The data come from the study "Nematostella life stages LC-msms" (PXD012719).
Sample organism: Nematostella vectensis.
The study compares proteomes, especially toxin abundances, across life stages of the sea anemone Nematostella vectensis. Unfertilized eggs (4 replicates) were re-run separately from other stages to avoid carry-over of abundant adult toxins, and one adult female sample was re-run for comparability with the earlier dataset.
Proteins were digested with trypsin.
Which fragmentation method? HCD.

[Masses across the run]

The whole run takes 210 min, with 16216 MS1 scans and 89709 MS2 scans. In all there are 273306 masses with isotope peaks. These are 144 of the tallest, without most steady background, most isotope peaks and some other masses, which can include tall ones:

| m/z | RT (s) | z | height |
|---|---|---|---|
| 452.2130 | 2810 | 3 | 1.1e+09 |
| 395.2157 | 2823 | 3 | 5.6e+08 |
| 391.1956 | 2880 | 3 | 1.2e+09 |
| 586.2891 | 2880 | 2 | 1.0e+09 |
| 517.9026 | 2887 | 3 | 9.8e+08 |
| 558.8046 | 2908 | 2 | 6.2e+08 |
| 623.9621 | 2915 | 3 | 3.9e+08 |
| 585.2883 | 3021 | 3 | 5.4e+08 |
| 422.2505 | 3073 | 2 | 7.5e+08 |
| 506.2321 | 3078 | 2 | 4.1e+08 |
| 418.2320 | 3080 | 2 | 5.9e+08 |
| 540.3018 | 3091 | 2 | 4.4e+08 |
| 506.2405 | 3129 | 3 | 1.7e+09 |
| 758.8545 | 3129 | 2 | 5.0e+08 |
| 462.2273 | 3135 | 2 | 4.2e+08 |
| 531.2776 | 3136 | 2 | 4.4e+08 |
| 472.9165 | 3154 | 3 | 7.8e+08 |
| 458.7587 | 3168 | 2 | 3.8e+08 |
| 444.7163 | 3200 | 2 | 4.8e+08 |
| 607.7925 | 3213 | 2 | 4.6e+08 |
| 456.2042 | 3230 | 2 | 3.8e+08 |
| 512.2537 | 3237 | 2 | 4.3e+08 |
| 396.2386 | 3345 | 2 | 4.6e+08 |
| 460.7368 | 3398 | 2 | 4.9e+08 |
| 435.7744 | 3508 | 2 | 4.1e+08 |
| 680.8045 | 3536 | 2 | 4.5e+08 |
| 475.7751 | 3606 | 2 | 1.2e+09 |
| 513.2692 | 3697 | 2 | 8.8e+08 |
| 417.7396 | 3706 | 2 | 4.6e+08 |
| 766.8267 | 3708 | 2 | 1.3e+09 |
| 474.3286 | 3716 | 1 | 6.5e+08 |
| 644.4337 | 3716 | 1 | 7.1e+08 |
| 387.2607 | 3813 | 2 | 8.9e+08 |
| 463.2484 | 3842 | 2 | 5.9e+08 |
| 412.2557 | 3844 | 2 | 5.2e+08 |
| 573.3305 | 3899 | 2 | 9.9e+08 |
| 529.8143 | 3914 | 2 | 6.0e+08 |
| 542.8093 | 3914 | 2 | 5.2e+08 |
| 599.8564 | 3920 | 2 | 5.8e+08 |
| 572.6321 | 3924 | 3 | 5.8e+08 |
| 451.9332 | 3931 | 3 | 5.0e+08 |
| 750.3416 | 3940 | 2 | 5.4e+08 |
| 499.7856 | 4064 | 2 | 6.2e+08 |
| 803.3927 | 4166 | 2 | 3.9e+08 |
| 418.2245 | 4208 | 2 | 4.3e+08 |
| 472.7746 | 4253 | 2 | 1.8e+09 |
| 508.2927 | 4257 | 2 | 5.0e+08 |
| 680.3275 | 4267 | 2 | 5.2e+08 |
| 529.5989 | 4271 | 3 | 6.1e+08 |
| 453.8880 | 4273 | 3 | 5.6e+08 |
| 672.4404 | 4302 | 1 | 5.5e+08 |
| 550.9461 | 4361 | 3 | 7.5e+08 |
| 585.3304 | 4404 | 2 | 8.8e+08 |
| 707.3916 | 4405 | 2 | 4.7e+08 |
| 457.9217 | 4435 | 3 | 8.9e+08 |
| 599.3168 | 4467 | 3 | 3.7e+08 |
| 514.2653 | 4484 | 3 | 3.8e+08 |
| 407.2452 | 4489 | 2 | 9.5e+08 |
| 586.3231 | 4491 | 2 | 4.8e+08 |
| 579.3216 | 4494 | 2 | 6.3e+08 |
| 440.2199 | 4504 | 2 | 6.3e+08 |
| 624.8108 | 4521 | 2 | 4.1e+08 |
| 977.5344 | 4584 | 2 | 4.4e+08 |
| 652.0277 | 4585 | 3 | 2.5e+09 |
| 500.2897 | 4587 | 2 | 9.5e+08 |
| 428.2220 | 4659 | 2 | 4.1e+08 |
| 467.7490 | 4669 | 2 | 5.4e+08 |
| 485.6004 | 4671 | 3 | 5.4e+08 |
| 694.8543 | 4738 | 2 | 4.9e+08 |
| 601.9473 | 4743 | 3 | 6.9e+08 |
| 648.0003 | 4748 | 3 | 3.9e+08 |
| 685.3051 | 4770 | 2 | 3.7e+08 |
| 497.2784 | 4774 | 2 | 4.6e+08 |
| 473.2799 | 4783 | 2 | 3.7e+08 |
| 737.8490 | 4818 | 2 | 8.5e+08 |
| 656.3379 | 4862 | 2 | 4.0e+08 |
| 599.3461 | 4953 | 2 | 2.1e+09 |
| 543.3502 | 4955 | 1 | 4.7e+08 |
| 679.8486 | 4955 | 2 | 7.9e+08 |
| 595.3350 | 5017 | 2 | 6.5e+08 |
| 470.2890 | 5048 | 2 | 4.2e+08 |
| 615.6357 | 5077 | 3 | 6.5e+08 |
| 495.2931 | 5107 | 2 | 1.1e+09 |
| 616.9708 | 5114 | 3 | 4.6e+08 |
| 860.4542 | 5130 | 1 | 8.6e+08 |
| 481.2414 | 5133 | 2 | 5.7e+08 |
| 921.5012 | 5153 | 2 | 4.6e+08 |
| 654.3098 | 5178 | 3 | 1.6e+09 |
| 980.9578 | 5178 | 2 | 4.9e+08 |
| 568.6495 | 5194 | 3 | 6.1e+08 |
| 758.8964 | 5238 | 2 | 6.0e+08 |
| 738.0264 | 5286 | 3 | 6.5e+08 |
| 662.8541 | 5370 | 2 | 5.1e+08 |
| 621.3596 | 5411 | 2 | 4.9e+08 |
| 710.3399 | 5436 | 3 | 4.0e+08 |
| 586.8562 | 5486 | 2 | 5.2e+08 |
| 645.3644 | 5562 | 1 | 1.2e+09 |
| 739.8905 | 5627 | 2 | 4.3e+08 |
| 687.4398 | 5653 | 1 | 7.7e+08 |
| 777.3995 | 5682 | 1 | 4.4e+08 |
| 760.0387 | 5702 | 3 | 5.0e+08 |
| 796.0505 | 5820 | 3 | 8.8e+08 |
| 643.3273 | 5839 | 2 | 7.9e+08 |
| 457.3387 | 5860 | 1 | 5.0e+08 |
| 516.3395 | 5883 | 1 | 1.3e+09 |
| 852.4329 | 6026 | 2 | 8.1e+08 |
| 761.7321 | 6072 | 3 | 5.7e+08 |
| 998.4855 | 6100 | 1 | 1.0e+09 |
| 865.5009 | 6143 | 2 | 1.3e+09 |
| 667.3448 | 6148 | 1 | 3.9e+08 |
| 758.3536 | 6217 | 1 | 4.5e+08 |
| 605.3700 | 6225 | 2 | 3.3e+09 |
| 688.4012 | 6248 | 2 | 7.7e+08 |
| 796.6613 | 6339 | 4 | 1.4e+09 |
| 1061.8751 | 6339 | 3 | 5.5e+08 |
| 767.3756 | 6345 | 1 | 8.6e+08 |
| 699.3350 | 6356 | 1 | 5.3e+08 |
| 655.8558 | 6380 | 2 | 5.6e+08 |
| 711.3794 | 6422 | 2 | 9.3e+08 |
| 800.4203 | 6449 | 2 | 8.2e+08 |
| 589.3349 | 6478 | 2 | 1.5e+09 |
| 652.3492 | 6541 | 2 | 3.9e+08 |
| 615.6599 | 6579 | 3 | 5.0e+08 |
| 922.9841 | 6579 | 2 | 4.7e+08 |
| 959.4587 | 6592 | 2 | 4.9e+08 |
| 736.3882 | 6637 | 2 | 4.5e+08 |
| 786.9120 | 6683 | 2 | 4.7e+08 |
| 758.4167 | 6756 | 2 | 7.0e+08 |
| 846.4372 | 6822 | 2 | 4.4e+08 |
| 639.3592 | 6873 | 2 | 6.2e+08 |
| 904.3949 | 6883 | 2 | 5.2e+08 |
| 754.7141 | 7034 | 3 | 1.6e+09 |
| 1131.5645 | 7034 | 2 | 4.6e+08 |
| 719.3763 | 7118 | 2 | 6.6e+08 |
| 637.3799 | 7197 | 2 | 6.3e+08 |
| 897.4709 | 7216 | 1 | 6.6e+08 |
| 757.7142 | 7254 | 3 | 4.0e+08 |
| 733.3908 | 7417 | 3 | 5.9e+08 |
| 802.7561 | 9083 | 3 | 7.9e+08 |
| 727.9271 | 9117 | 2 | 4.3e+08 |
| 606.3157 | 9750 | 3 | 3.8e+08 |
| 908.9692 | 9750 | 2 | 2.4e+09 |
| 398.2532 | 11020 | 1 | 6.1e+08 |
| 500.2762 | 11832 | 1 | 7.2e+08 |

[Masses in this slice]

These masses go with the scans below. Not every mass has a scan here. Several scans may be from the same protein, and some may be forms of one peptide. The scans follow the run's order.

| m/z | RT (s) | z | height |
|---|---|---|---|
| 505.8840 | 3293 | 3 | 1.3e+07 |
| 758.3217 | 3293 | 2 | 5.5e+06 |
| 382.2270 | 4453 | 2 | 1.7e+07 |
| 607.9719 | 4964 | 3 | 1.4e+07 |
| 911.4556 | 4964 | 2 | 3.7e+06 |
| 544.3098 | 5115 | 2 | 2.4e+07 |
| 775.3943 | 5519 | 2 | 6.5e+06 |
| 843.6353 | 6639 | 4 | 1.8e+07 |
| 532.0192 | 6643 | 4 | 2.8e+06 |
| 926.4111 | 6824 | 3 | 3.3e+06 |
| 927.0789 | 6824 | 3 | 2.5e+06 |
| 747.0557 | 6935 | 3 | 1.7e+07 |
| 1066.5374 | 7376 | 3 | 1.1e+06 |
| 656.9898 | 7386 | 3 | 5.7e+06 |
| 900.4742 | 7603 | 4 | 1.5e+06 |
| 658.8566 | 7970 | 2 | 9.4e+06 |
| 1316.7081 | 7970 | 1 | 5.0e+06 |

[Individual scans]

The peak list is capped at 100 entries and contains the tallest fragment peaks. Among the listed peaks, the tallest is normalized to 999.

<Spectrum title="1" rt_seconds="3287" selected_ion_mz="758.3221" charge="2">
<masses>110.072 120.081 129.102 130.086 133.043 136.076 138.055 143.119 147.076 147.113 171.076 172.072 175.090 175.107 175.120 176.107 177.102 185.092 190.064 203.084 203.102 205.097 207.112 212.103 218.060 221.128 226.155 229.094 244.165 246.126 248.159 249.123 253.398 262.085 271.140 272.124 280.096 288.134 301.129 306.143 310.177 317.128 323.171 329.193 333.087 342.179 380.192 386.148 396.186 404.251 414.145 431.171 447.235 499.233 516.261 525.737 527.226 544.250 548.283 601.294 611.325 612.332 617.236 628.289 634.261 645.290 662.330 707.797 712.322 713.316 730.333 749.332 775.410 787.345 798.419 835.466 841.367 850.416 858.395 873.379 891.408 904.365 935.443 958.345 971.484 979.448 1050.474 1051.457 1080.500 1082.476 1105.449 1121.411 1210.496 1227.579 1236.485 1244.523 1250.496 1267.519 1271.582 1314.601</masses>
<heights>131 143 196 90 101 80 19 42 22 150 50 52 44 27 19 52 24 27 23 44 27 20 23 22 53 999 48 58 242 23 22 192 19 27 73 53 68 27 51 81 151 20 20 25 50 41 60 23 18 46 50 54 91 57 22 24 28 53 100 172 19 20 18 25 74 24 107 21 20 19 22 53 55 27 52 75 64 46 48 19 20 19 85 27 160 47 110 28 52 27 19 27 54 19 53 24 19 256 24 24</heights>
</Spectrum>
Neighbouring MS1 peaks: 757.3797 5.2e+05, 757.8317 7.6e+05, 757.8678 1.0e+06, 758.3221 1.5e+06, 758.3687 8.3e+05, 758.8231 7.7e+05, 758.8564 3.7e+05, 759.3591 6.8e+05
Possible peptides:
1. TFGC(+57.02)DC(+57.02)LNTHYK: 99%
Source protein: Neurexin-4 (NEMVEDRAFT_v1g240263, A7RRW5)
Marked peaks: [(110.07, "immonium H"), (120.08, "immonium F"), (129.10, "y1-H2O+"), (130.09, "y1-NH3+"), (133.04, "immonium C(cam)"), (136.08, "immonium Y"), (147.11, "y1+"), (177.10, "internal FG-CO"), (190.06, "internal GC(+57.02)-CO"), (205.10, "internal FG"), (218.06, "internal GC(+57.02)"), (221.13, "a2+"), (249.12, "b2+"), (288.13, "b3-H2O+"), (301.13, "internal HY"), (306.14, "b3+"), (310.18, "y2+"), (333.09, "internal GC(+57.02)D"), (447.24, "y3+"), (525.74, "y8++"), (548.28, "y4+"), (634.26, "y10++"), (662.33, "y5+"), (707.80, "y11++"), (775.41, "y6+"), (935.44, "y7+"), (1050.47, "y8+"), (1210.50, "y9+"), (1250.50, "y10-NH3+"), (1267.52, "y10+")]
Likely interfering peptide: MANNIIQEPNNEK, 2+, precursor 757.87. Ions: b2+ 203.08, b3+ 317.13, b4+ 431.17, y5+ 601.29, y6+ 730.33, y7+ 858.40, y8+ 971.48

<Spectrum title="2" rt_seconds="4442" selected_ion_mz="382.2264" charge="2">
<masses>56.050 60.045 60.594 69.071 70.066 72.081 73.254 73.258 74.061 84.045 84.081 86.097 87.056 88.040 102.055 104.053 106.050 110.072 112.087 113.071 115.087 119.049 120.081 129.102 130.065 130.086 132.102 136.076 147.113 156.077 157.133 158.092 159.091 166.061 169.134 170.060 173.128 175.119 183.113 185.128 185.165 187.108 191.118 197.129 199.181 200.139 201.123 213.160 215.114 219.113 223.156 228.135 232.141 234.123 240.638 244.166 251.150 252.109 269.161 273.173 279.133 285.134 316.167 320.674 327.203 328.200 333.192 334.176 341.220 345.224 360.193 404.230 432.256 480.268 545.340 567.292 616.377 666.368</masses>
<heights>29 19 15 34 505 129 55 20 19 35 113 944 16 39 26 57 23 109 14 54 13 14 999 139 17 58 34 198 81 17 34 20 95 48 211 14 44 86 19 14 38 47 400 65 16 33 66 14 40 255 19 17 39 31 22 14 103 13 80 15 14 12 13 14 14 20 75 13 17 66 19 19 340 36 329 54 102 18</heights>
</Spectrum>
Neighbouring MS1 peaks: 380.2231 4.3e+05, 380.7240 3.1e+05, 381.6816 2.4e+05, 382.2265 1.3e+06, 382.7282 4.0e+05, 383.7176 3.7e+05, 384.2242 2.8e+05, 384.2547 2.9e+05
Possible peptides:
1. FAISLGR: 95%
Source protein: Neurexin-4 (NEMVEDRAFT_v1g240263, A7RRW5)
Marked peaks: [(60.05, "immonium S"), (86.10, "immonium L/I"), (112.09, "immonium R-NH3"), (120.08, "immonium F"), (157.13, "internal AI-CO"), (158.09, "y1-NH3+"), (173.13, "internal IS-CO"), (175.12, "y1+"), (183.11, "internal IS-H2O"), (185.13, "internal AI"), (191.12, "a2+"), (201.12, "internal IS"), (215.11, "y2-NH3+"), (219.11, "b2+"), (232.14, "y2+"), (273.17, "y5++"), (328.20, "y3-NH3+"), (345.22, "y3+"), (432.26, "y4+"), (545.34, "y5+"), (616.38, "y6+")]

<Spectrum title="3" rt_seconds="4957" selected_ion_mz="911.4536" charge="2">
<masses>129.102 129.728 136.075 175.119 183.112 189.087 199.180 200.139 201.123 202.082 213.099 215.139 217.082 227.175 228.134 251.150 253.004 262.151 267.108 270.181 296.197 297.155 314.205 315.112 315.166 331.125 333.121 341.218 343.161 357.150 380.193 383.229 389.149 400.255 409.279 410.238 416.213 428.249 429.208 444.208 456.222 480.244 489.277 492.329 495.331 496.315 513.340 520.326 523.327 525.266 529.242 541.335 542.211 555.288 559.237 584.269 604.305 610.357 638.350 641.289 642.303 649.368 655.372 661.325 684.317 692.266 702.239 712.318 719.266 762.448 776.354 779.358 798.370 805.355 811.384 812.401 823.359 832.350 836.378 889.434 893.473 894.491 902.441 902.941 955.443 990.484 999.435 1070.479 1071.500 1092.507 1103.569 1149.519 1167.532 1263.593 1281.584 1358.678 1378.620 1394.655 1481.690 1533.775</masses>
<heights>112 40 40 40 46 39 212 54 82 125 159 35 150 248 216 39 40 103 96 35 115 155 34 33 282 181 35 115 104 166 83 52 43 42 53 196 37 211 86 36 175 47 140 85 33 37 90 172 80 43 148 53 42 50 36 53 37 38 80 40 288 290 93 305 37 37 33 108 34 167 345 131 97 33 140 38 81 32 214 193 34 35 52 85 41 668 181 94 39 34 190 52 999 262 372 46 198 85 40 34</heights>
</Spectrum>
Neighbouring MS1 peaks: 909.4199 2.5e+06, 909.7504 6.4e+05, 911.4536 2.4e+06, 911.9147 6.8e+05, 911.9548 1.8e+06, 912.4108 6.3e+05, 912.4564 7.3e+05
Possible peptides:
1. LLNSLNPAYGHWVGSHG: 99%
Source protein: Neurexin-4 (NEMVEDRAFT_v1g240263, A7RRW5)
Marked peaks: [(136.08, "immonium Y"), (199.18, "a2+"), (213.10, "y2+"), (227.18, "b2+"), (297.16, "internal LNS-H2O"), (315.17, "internal LNS"), (341.22, "b3+"), (357.15, "y4+"), (400.26, "a4+"), (410.24, "b4-H2O+"), (428.25, "b4+"), (429.21, "internal NSLN"), (456.22, "y5+"), (513.34, "a5+"), (523.33, "b5-H2O+"), (541.34, "b5+"), (584.27, "y11++"), (638.35, "b6-NH3+"), (641.29, "y12++"), (642.30, "y6+"), (655.37, "b6+"), (712.32, "internal PAYGHW"), (779.36, "y7+"), (798.37, "y15++"), (836.38, "y8+"), (902.44, "parent-H2O++"), (902.94, "parent-NH3++"), (999.44, "y9+"), (1070.48, "y10+"), (1149.52, "y11-H2O+"), (1167.53, "y11+"), (1281.58, "y12+"), (1394.66, "y13+"), (1481.69, "y14+")]

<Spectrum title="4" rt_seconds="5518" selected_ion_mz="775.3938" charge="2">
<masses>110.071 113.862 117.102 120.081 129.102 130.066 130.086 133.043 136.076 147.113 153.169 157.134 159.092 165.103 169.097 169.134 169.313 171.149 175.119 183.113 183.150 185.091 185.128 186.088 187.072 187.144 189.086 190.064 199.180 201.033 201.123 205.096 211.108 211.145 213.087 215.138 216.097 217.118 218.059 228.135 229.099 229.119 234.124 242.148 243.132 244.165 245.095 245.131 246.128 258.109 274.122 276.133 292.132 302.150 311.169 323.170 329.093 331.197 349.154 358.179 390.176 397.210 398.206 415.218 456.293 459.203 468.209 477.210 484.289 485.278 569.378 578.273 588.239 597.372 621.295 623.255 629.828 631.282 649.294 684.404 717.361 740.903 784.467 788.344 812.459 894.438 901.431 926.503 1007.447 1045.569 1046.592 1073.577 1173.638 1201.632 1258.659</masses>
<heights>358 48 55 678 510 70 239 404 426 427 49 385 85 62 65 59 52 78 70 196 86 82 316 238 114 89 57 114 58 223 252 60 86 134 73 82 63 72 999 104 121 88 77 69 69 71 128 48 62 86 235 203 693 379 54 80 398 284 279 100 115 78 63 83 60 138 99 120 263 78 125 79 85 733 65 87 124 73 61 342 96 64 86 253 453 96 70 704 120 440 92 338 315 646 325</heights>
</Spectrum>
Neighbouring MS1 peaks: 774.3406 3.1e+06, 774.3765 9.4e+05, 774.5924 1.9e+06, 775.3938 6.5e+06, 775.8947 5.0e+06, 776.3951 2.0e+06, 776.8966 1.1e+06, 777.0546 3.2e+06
Possible peptides:
1. IRDVISGANFQGC(+57.02)L: 99%
Source protein: Neurexin-4 (NEMVEDRAFT_v1g240263, A7RRW5)
Marked peaks: [(120.08, "immonium F"), (133.04, "immonium C(cam)"), (216.10, "internal SGA"), (274.12, "y2-H2O+"), (292.13, "y2+"), (349.15, "y3+"), (390.18, "internal NFQ"), (415.22, "internal DVIS"), (456.29, "a4+"), (459.20, "y4-H2O+"), (477.21, "y4+"), (484.29, "b4+"), (569.38, "a5+"), (597.37, "b5+"), (629.83, "b12++"), (684.40, "b6+"), (784.47, "a8+"), (812.46, "b8+"), (926.50, "b9+"), (1073.58, "b10+"), (1173.64, "a11+"), (1201.63, "b11+"), (1258.66, "b12+")]

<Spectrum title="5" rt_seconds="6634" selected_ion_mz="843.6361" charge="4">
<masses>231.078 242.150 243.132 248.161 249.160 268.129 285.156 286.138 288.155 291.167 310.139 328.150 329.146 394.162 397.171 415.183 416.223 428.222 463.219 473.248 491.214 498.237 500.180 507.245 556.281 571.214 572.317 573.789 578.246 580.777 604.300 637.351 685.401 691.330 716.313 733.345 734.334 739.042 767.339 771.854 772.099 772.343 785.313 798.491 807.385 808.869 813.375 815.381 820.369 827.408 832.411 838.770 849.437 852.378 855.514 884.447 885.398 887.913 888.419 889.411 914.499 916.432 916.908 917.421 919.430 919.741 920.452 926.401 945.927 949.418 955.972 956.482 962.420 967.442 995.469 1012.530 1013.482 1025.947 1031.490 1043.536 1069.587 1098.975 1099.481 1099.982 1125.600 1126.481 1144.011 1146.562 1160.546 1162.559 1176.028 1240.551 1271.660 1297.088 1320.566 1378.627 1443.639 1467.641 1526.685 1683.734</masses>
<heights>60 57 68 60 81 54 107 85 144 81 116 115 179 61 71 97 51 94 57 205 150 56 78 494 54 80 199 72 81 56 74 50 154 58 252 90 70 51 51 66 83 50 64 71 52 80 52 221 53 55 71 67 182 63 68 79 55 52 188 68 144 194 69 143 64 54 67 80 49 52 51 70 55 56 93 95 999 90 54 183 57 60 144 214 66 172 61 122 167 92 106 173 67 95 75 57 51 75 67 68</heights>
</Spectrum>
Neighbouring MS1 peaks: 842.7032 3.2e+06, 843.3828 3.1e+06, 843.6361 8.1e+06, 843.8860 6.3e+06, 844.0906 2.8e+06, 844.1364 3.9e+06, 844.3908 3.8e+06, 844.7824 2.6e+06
Possible peptides:
1. SLSPTEYIEVGTC(+57.02)HITDFC(+57.02)FPTVC(+57.02)QHGSK via the M+1 peak: 99%
Source protein: Neurexin-4 (NEMVEDRAFT_v1g240263, A7RRW5)
Marked peaks: [(268.13, "internal SPT-H2O"), (286.14, "internal SPT"), (288.16, "b3+"), (291.17, "y3+"), (310.14, "internal PTE-H2O"), (328.15, "internal PTE"), (394.16, "internal TEY"), (415.18, "internal SPTE"), (428.22, "y4+"), (491.21, "internal PTEY"), (498.24, "y9-H2O++"), (507.25, "y9++"), (556.28, "y5+"), (580.78, "y10++"), (604.30, "internal PTEYI"), (716.31, "y6+"), (733.35, "internal PTEYIE"), (734.33, "y12++"), (815.38, "y7+"), (916.43, "y8+"), (919.43, "y23+++"), (962.42, "y24+++"), (967.44, "y16++"), (995.47, "y9-H2O+"), (1013.48, "y9+"), (1126.48, "y19++"), (1160.55, "y10+"), (1176.03, "y20++"), (1240.55, "y21++"), (1297.09, "y22++"), (1320.57, "y11+"), (1378.63, "y23++"), (1467.64, "y12+"), (1683.73, "y14+")]

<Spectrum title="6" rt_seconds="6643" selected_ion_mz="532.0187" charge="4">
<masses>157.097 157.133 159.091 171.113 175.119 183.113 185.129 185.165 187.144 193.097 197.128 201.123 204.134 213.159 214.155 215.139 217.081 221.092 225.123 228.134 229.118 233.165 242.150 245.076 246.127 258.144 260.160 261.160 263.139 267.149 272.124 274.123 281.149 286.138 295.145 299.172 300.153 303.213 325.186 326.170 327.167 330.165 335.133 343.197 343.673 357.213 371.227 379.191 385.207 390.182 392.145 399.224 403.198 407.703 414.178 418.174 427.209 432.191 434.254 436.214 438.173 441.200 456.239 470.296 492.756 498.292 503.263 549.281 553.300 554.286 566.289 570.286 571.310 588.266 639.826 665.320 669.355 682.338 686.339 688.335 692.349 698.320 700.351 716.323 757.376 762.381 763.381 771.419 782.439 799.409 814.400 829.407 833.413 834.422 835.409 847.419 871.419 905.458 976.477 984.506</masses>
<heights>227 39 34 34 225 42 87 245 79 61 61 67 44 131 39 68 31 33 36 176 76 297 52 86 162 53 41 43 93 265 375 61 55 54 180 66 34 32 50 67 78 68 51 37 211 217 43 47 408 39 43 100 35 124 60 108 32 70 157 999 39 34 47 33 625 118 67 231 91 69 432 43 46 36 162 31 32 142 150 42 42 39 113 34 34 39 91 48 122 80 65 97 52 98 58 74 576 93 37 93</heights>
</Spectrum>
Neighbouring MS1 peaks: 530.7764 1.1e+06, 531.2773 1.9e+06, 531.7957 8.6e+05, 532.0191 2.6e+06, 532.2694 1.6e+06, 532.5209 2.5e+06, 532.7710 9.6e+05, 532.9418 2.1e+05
Possible peptides:
1. QLTLDEFFFIGGAHDMKR: 99%
Source protein: Neurexin-4 (NEMVEDRAFT_v1g240263, A7RRW5)
Marked peaks: [(171.11, "internal IG"), (175.12, "y1+"), (187.14, "internal LT-CO"), (197.13, "internal LT-H2O"), (201.12, "internal LD-CO"), (214.16, "a2+"), (215.14, "internal LT"), (217.08, "internal DE-CO"), (225.12, "b2-NH3+"), (228.13, "internal IGG"), (229.12, "internal LD"), (233.17, "internal FI-CO"), (242.15, "b2+"), (245.08, "internal DE"), (261.16, "internal FI"), (267.15, "internal FF-CO"), (295.15, "internal FF"), (299.17, "internal IGGA"), (303.21, "y2+"), (325.19, "b3-H2O+"), (326.17, "b3-NH3+"), (330.17, "internal TLD"), (343.20, "b3+"), (343.67, "y5++"), (379.19, "y6++"), (392.15, "internal DEF"), (407.70, "y7++"), (427.21, "y8-H2O++"), (434.25, "y3+"), (436.21, "y8++"), (492.76, "y9++"), (549.28, "y4+"), (553.30, "b5-H2O+"), (554.29, "b5-NH3+"), (566.29, "y10++"), (571.31, "b5+"), (639.83, "y11++"), (682.34, "b6-H2O+"), (686.34, "y5+"), (700.35, "b6+"), (757.38, "y6+"), (814.40, "y7+"), (829.41, "b7-H2O+"), (847.42, "b7+"), (871.42, "y8+"), (976.48, "b8-H2O+"), (984.51, "y9+")]

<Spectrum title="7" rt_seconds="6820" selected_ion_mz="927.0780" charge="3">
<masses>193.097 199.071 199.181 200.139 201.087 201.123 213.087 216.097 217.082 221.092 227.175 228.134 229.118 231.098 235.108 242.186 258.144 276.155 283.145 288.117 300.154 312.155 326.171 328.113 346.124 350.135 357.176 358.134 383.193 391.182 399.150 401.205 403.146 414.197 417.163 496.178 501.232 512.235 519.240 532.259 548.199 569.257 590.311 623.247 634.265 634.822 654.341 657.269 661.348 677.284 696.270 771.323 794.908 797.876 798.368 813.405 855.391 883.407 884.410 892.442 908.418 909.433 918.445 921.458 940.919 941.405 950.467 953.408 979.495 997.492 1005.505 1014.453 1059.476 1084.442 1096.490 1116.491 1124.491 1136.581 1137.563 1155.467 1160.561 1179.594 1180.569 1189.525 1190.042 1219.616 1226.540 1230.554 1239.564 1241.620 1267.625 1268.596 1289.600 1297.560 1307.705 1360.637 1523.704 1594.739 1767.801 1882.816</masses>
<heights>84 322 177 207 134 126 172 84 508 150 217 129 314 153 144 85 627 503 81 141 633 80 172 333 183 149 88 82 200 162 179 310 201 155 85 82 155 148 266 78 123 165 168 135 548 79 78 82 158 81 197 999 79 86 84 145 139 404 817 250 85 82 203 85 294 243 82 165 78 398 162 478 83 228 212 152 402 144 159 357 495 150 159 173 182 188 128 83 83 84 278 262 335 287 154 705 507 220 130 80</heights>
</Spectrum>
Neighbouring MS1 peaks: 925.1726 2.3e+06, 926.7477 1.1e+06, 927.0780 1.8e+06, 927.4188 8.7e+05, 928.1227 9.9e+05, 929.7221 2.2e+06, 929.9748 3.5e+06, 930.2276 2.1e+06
Possible peptides:
1. AIDTEGYFDGNAYAEYLLHDQDEK via the M+2 peak: 99%
Source protein: Neurexin-4 (NEMVEDRAFT_v1g240263, A7RRW5)
Marked peaks: [(193.10, "internal GY-CO"), (199.07, "internal DT-H2O"), (199.18, "internal LL-CO"), (201.09, "internal AE"), (201.12, "internal ID-CO"), (213.09, "internal TE-H2O"), (217.08, "internal DT"), (221.09, "internal GY"), (227.18, "internal LL"), (229.12, "internal ID"), (231.10, "internal TE"), (235.11, "internal AY"), (258.14, "y2-H2O+"), (276.16, "y2+"), (288.12, "internal TEG"), (300.15, "b3+"), (328.11, "internal DTE-H2O"), (346.12, "internal DTE"), (350.14, "internal EGY"), (358.13, "internal DGNA"), (383.19, "b4-H2O+"), (391.18, "y3+"), (401.21, "b4+"), (403.15, "internal DTEG"), (496.18, "internal HDQD"), (501.23, "y4-H2O+"), (512.24, "b5-H2O+"), (519.24, "y4+"), (569.26, "b6-H2O+"), (634.27, "y5+"), (771.32, "y6+"), (797.88, "y13++"), (883.41, "y15++"), (884.41, "y7+"), (940.92, "y16++"), (979.50, "y8-H2O+"), (997.49, "y8+"), (1014.45, "y17++"), (1124.49, "y19++"), (1160.56, "y9+"), (1289.60, "y10+"), (1360.64, "y11+"), (1523.70, "y12+"), (1594.74, "y13+")]

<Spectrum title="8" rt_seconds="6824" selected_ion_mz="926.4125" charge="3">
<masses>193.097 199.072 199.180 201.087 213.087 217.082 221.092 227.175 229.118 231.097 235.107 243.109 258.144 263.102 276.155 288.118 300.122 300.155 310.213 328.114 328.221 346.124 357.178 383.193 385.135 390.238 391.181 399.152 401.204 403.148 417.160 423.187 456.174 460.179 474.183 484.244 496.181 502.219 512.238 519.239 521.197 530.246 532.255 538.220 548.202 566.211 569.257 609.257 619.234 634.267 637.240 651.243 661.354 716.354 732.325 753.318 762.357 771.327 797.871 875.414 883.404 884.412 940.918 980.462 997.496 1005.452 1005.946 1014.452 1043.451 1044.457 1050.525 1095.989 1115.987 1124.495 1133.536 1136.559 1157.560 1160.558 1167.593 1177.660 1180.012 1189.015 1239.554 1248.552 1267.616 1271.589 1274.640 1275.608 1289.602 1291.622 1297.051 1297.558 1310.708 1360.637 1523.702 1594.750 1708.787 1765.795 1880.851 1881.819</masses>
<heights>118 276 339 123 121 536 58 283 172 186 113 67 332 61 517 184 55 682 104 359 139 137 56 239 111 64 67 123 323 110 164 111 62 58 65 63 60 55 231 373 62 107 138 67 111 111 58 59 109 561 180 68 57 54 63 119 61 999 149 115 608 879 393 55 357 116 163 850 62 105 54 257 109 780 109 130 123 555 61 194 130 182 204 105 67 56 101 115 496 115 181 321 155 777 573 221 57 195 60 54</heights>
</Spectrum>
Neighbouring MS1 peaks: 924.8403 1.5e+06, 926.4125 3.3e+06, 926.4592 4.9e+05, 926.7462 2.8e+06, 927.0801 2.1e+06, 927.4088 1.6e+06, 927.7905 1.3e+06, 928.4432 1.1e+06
Possible peptides:
1. AIDTEGYFDGNAYAEYLLHDQDEK: 99%
Source protein: Neurexin-4 (NEMVEDRAFT_v1g240263, A7RRW5)
Marked peaks: [(193.10, "internal GY-CO"), (199.07, "internal DT-H2O"), (199.18, "internal LL-CO"), (201.09, "internal AE"), (213.09, "internal TE-H2O"), (217.08, "internal DT"), (221.09, "internal GY"), (227.18, "internal LL"), (229.12, "internal ID"), (231.10, "internal TE"), (235.11, "internal AY"), (243.11, "internal GNA"), (258.14, "y2-H2O+"), (263.10, "internal FD"), (276.16, "y2+"), (288.12, "internal TEG"), (300.16, "b3+"), (328.11, "internal DTE-H2O"), (346.12, "internal DTE"), (383.19, "b4-H2O+"), (390.24, "internal YLL"), (391.18, "y3+"), (401.20, "b4+"), (403.15, "internal DTEG"), (496.18, "internal HDQD"), (502.22, "y4-NH3+"), (512.24, "b5-H2O+"), (519.24, "y4+"), (530.25, "b5+"), (569.26, "b6-H2O+"), (634.27, "y5+"), (732.33, "b7-H2O+"), (753.32, "y6-H2O+"), (762.36, "y12++"), (771.33, "y6+"), (797.87, "y13++"), (883.40, "y15++"), (884.41, "y7+"), (940.92, "y16++"), (980.46, "y8-NH3+"), (997.50, "y8+"), (1005.45, "y17-H2O++"), (1005.95, "y17-NH3++"), (1014.45, "y17++"), (1095.99, "y18++"), (1115.99, "y19-NH3++"), (1124.50, "y19++"), (1160.56, "y9+"), (1180.01, "y20-H2O++"), (1189.02, "y20++"), (1239.55, "y21++"), (1271.59, "y10-H2O+"), (1289.60, "y10+"), (1297.05, "y22++"), (1297.56, "y22++ iso1"), (1360.64, "y11+"), (1523.70, "y12+"), (1594.75, "y13+"), (1708.79, "y14+"), (1765.80, "y15+"), (1880.85, "y16+")]

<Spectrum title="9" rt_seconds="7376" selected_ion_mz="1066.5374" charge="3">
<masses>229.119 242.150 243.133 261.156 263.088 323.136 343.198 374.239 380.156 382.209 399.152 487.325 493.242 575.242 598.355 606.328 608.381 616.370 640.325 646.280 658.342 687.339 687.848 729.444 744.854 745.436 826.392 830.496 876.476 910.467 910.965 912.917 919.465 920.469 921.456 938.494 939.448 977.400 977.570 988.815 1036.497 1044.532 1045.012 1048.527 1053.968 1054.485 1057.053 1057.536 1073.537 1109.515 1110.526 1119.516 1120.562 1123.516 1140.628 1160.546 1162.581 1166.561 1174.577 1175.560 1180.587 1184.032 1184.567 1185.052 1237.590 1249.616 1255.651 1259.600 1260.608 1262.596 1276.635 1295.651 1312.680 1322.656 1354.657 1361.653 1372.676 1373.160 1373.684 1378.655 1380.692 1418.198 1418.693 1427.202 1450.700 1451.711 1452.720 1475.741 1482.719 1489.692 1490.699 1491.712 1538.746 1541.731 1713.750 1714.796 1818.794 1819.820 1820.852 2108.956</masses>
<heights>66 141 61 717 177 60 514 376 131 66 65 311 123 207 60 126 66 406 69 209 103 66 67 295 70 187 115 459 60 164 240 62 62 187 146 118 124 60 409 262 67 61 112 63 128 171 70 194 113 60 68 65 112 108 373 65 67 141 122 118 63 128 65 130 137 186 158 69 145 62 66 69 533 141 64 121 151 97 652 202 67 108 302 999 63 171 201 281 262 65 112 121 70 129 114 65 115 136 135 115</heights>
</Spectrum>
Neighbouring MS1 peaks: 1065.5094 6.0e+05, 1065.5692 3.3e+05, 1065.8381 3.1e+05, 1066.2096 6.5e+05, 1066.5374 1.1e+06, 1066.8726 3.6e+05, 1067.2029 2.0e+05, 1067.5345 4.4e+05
Possible peptides:
1. TIQPNGLLLHGSSSGEEYGDYFTIELIGGK via the M+2 peak: 95%
Source protein: Neurexin-4 (NEMVEDRAFT_v1g240263, A7RRW5)
Marked peaks: [(242.15, "internal IQ"), (243.13, "internal IE"), (261.16, "y3+"), (343.20, "b3+"), (374.24, "y4+"), (382.21, "internal PNGL"), (487.33, "y5+"), (598.36, "y6-H2O+"), (608.38, "internal PNGLLL"), (616.37, "y6+"), (729.44, "y7+"), (830.50, "y8+"), (939.45, "y17++"), (977.57, "y9+"), (1123.52, "y21++"), (1140.63, "y10+"), (1255.65, "y11+"), (1295.65, "y12-NH3+"), (1312.68, "y12+"), (1418.20, "y27-H2O++"), (1418.69, "y27-NH3++"), (1427.20, "y27++"), (1475.74, "y13+"), (1482.72, "y28-NH3++"), (2108.96, "y20+")]

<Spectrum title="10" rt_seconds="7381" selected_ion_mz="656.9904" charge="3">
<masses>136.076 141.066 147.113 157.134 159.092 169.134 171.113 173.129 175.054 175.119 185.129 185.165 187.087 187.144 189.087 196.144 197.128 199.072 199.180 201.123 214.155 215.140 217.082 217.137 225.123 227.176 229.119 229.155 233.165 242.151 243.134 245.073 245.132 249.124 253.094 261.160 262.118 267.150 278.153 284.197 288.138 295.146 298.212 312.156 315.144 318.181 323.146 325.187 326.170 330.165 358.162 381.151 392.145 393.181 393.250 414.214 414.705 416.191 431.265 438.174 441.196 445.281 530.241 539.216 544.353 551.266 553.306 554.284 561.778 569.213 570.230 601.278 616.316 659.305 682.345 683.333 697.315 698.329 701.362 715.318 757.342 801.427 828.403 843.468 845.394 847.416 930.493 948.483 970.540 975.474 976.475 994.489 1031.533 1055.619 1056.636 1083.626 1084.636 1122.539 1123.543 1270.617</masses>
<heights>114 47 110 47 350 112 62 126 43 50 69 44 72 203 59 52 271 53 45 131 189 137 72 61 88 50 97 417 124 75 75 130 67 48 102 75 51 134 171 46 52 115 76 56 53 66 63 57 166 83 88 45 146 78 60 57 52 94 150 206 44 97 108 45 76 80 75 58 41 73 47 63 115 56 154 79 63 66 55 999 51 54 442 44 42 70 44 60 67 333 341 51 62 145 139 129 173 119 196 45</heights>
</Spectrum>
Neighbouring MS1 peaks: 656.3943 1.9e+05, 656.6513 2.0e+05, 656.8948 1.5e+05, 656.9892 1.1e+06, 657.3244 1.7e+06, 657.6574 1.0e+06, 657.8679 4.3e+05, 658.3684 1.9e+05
Relative to scan 6, this peptide measures about 156.10 Da lighter. Recurring here: that scan's b2+ and b7+. Moved by the same mass: that scan's y2+ to 147.11 (y1+ here), y3+ to 278.15 (y2+ here), y4+ to 393.18 (y3+ here), y5+ to 530.24 (y4+ here), y6+ to 601.28 (y5+ here).
Possible peptides:
1. QLTLDEFFFIGGAHDMK: 99%
Source protein: Neurexin-4 (NEMVEDRAFT_v1g240263, A7RRW5)
Marked peaks: [(147.11, "y1+"), (214.16, "a2+"), (225.12, "b2-NH3+"), (242.15, "b2+"), (278.15, "y2+"), (312.16, "internal TLD-H2O"), (318.18, "internal FIG"), (323.15, "internal GGAH"), (325.19, "b3-H2O+"), (326.17, "b3-NH3+"), (330.17, "internal TLD"), (358.16, "y7++"), (381.15, "internal GAHD"), (392.15, "internal DEF"), (393.18, "y3+"), (414.71, "y8++"), (530.24, "y4+"), (539.22, "internal DEFF"), (554.28, "b5-NH3+"), (561.78, "y10++"), (601.28, "y5+"), (682.35, "b6-H2O+"), (683.33, "b6-NH3+"), (697.32, "y7-H2O+"), (715.32, "y7+"), (757.34, "y13++"), (828.40, "y8+"), (847.42, "b7+"), (975.47, "y9+"), (976.48, "b8-H2O+"), (994.49, "b8+"), (1122.54, "y10+"), (1123.54, "b9-H2O+")]

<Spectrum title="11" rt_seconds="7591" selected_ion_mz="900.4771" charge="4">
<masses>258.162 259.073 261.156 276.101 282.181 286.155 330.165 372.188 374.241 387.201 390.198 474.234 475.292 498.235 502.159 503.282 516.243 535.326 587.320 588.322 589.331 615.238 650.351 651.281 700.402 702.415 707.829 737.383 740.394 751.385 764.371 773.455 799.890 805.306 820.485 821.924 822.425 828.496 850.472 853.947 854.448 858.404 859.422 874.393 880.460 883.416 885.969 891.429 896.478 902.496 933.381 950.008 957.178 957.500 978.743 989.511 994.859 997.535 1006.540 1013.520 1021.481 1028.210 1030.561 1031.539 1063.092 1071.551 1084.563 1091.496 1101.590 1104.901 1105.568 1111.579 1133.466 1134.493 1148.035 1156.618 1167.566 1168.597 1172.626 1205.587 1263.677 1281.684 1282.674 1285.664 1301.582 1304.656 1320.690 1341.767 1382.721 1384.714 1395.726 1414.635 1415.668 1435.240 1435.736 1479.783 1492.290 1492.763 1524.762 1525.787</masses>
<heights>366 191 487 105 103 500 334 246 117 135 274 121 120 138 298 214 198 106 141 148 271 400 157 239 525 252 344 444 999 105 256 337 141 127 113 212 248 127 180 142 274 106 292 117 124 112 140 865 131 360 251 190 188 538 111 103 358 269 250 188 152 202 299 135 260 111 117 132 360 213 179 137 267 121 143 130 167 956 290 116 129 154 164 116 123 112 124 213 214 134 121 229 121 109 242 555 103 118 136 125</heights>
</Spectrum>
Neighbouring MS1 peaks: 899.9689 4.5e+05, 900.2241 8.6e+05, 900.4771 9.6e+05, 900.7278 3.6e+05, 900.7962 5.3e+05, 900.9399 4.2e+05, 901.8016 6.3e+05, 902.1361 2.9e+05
Possible peptides:
1. VWTEVLTEDWNVLLQKYPPEEAQKPESVIR via the M+2 peak: 95%
Source protein: Neurexin-4 (NEMVEDRAFT_v1g240263, A7RRW5)
Marked peaks: [(258.16, "a2+"), (286.16, "b2+"), (330.17, "internal TEV"), (387.20, "b3+"), (498.24, "b4-H2O+"), (516.24, "b4+"), (700.40, "y6+"), (740.39, "y13++"), (821.92, "y14++"), (822.43, "y14++ iso1"), (828.50, "y7+"), (880.46, "y22+++"), (885.97, "y15++"), (950.01, "y16++"), (957.18, "y24+++"), (994.86, "y25+++"), (997.54, "y17-H2O++"), (1006.54, "y17++"), (1063.09, "y18++"), (1156.62, "y10+"), (1285.66, "y11+"), (1382.72, "y12+"), (1384.71, "y23++"), (1435.24, "y24++"), (1435.74, "y24++ iso1"), (1479.78, "y13+")]

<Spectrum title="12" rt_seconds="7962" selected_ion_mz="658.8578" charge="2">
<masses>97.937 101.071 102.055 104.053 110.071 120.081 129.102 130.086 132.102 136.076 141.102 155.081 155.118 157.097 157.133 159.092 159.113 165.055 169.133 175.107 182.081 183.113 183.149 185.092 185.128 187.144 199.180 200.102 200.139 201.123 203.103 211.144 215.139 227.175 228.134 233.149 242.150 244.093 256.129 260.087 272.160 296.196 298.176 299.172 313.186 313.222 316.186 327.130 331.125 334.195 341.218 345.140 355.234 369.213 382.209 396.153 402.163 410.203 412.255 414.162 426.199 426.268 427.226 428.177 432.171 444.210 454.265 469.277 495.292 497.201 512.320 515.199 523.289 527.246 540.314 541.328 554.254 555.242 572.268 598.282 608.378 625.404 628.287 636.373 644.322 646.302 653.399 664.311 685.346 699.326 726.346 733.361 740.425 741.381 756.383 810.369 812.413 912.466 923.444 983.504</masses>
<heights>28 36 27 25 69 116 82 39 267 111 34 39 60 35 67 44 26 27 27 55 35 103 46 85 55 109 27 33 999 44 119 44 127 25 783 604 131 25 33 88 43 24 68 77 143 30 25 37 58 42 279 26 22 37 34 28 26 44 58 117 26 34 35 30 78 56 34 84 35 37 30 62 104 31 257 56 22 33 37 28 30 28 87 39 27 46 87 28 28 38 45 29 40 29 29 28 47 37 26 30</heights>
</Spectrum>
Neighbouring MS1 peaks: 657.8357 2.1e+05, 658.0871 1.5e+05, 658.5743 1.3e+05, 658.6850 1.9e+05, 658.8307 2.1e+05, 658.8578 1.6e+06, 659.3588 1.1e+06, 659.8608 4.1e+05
Possible peptides:
1. NILQALSGDATTL: 99%
Source protein: Neurexin-4 (NEMVEDRAFT_v1g240263, A7RRW5)
Marked peaks: [(101.07, "immonium Q"), (132.10, "y1+"), (157.13, "internal AL-CO"), (175.11, "internal TT-CO"), (183.11, "internal LS-H2O"), (185.09, "internal TT-H2O"), (185.13, "internal AL"), (199.18, "internal IL-CO"), (200.10, "internal QA"), (200.14, "a2+"), (201.12, "internal LS"), (203.10, "internal TT"), (215.14, "y2-H2O+"), (227.18, "internal IL"), (228.13, "b2+"), (233.15, "y2+"), (242.15, "internal LQ"), (244.09, "internal GDA"), (260.09, "internal SGD"), (272.16, "internal ALS"), (313.19, "internal LQA"), (313.22, "a3+"), (316.19, "y3-H2O+"), (331.13, "internal SGDA"), (334.20, "y3+"), (341.22, "b3+"), (345.14, "internal GDAT"), (355.23, "internal ILQ"), (426.27, "internal ILQA"), (469.28, "b4+"), (512.32, "a5+"), (523.29, "b5-NH3+"), (540.31, "b5+"), (625.40, "a6+"), (636.37, "b6-NH3+"), (646.30, "y7-H2O+"), (653.40, "b6+"), (664.31, "y7+"), (740.43, "b7+"), (912.47, "b9+"), (983.50, "b10+")]

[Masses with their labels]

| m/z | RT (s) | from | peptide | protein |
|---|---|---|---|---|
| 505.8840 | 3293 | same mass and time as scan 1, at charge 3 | TFGC(+57.02)DC(+57.02)LNTHYK | Neurexin-4 (A7RRW5) |
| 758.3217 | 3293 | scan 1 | TFGC(+57.02)DC(+57.02)LNTHYK | Neurexin-4 (A7RRW5) |
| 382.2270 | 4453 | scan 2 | FAISLGR | Neurexin-4 (A7RRW5) |
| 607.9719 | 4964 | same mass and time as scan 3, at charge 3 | LLNSLNPAYGHWVGSHG | Neurexin-4 (A7RRW5) |
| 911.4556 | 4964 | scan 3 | LLNSLNPAYGHWVGSHG | Neurexin-4 (A7RRW5) |
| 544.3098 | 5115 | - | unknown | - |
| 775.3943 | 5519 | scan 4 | IRDVISGANFQGC(+57.02)L | Neurexin-4 (A7RRW5) |
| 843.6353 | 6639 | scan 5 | SLSPTEYIEVGTC(+57.02)HITDFC(+57.02)FPTVC(+57.02)QHGSK via the M+1 peak | Neurexin-4 (A7RRW5) |
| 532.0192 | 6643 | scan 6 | QLTLDEFFFIGGAHDMKR | Neurexin-4 (A7RRW5) |
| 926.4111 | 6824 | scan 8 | AIDTEGYFDGNAYAEYLLHDQDEK | Neurexin-4 (A7RRW5) |
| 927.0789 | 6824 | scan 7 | AIDTEGYFDGNAYAEYLLHDQDEK via the M+2 peak | Neurexin-4 (A7RRW5) |
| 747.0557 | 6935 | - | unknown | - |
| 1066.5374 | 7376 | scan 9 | TIQPNGLLLHGSSSGEEYGDYFTIELIGGK via the M+2 peak | Neurexin-4 (A7RRW5) |
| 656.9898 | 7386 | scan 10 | QLTLDEFFFIGGAHDMK | Neurexin-4 (A7RRW5) |
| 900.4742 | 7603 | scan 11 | VWTEVLTEDWNVLLQKYPPEEAQKPESVIR via the M+2 peak | Neurexin-4 (A7RRW5) |
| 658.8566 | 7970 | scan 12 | NILQALSGDATTL | Neurexin-4 (A7RRW5) |
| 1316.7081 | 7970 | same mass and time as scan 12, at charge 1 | NILQALSGDATTL | Neurexin-4 (A7RRW5) |

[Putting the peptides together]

- Scans 1, 2, 3, 4, 5, 6, 7, 8, 9, 10, 11 and 12: 11 peptides of Neurexin-4 (NEMVEDRAFT_v1g240263, A7RRW5). These scans cover residues 51-74, 88-117, 120-126, 181-212, 221-233, 393-421, 428-439, 500-529 and 563-579 of its 1177 residues.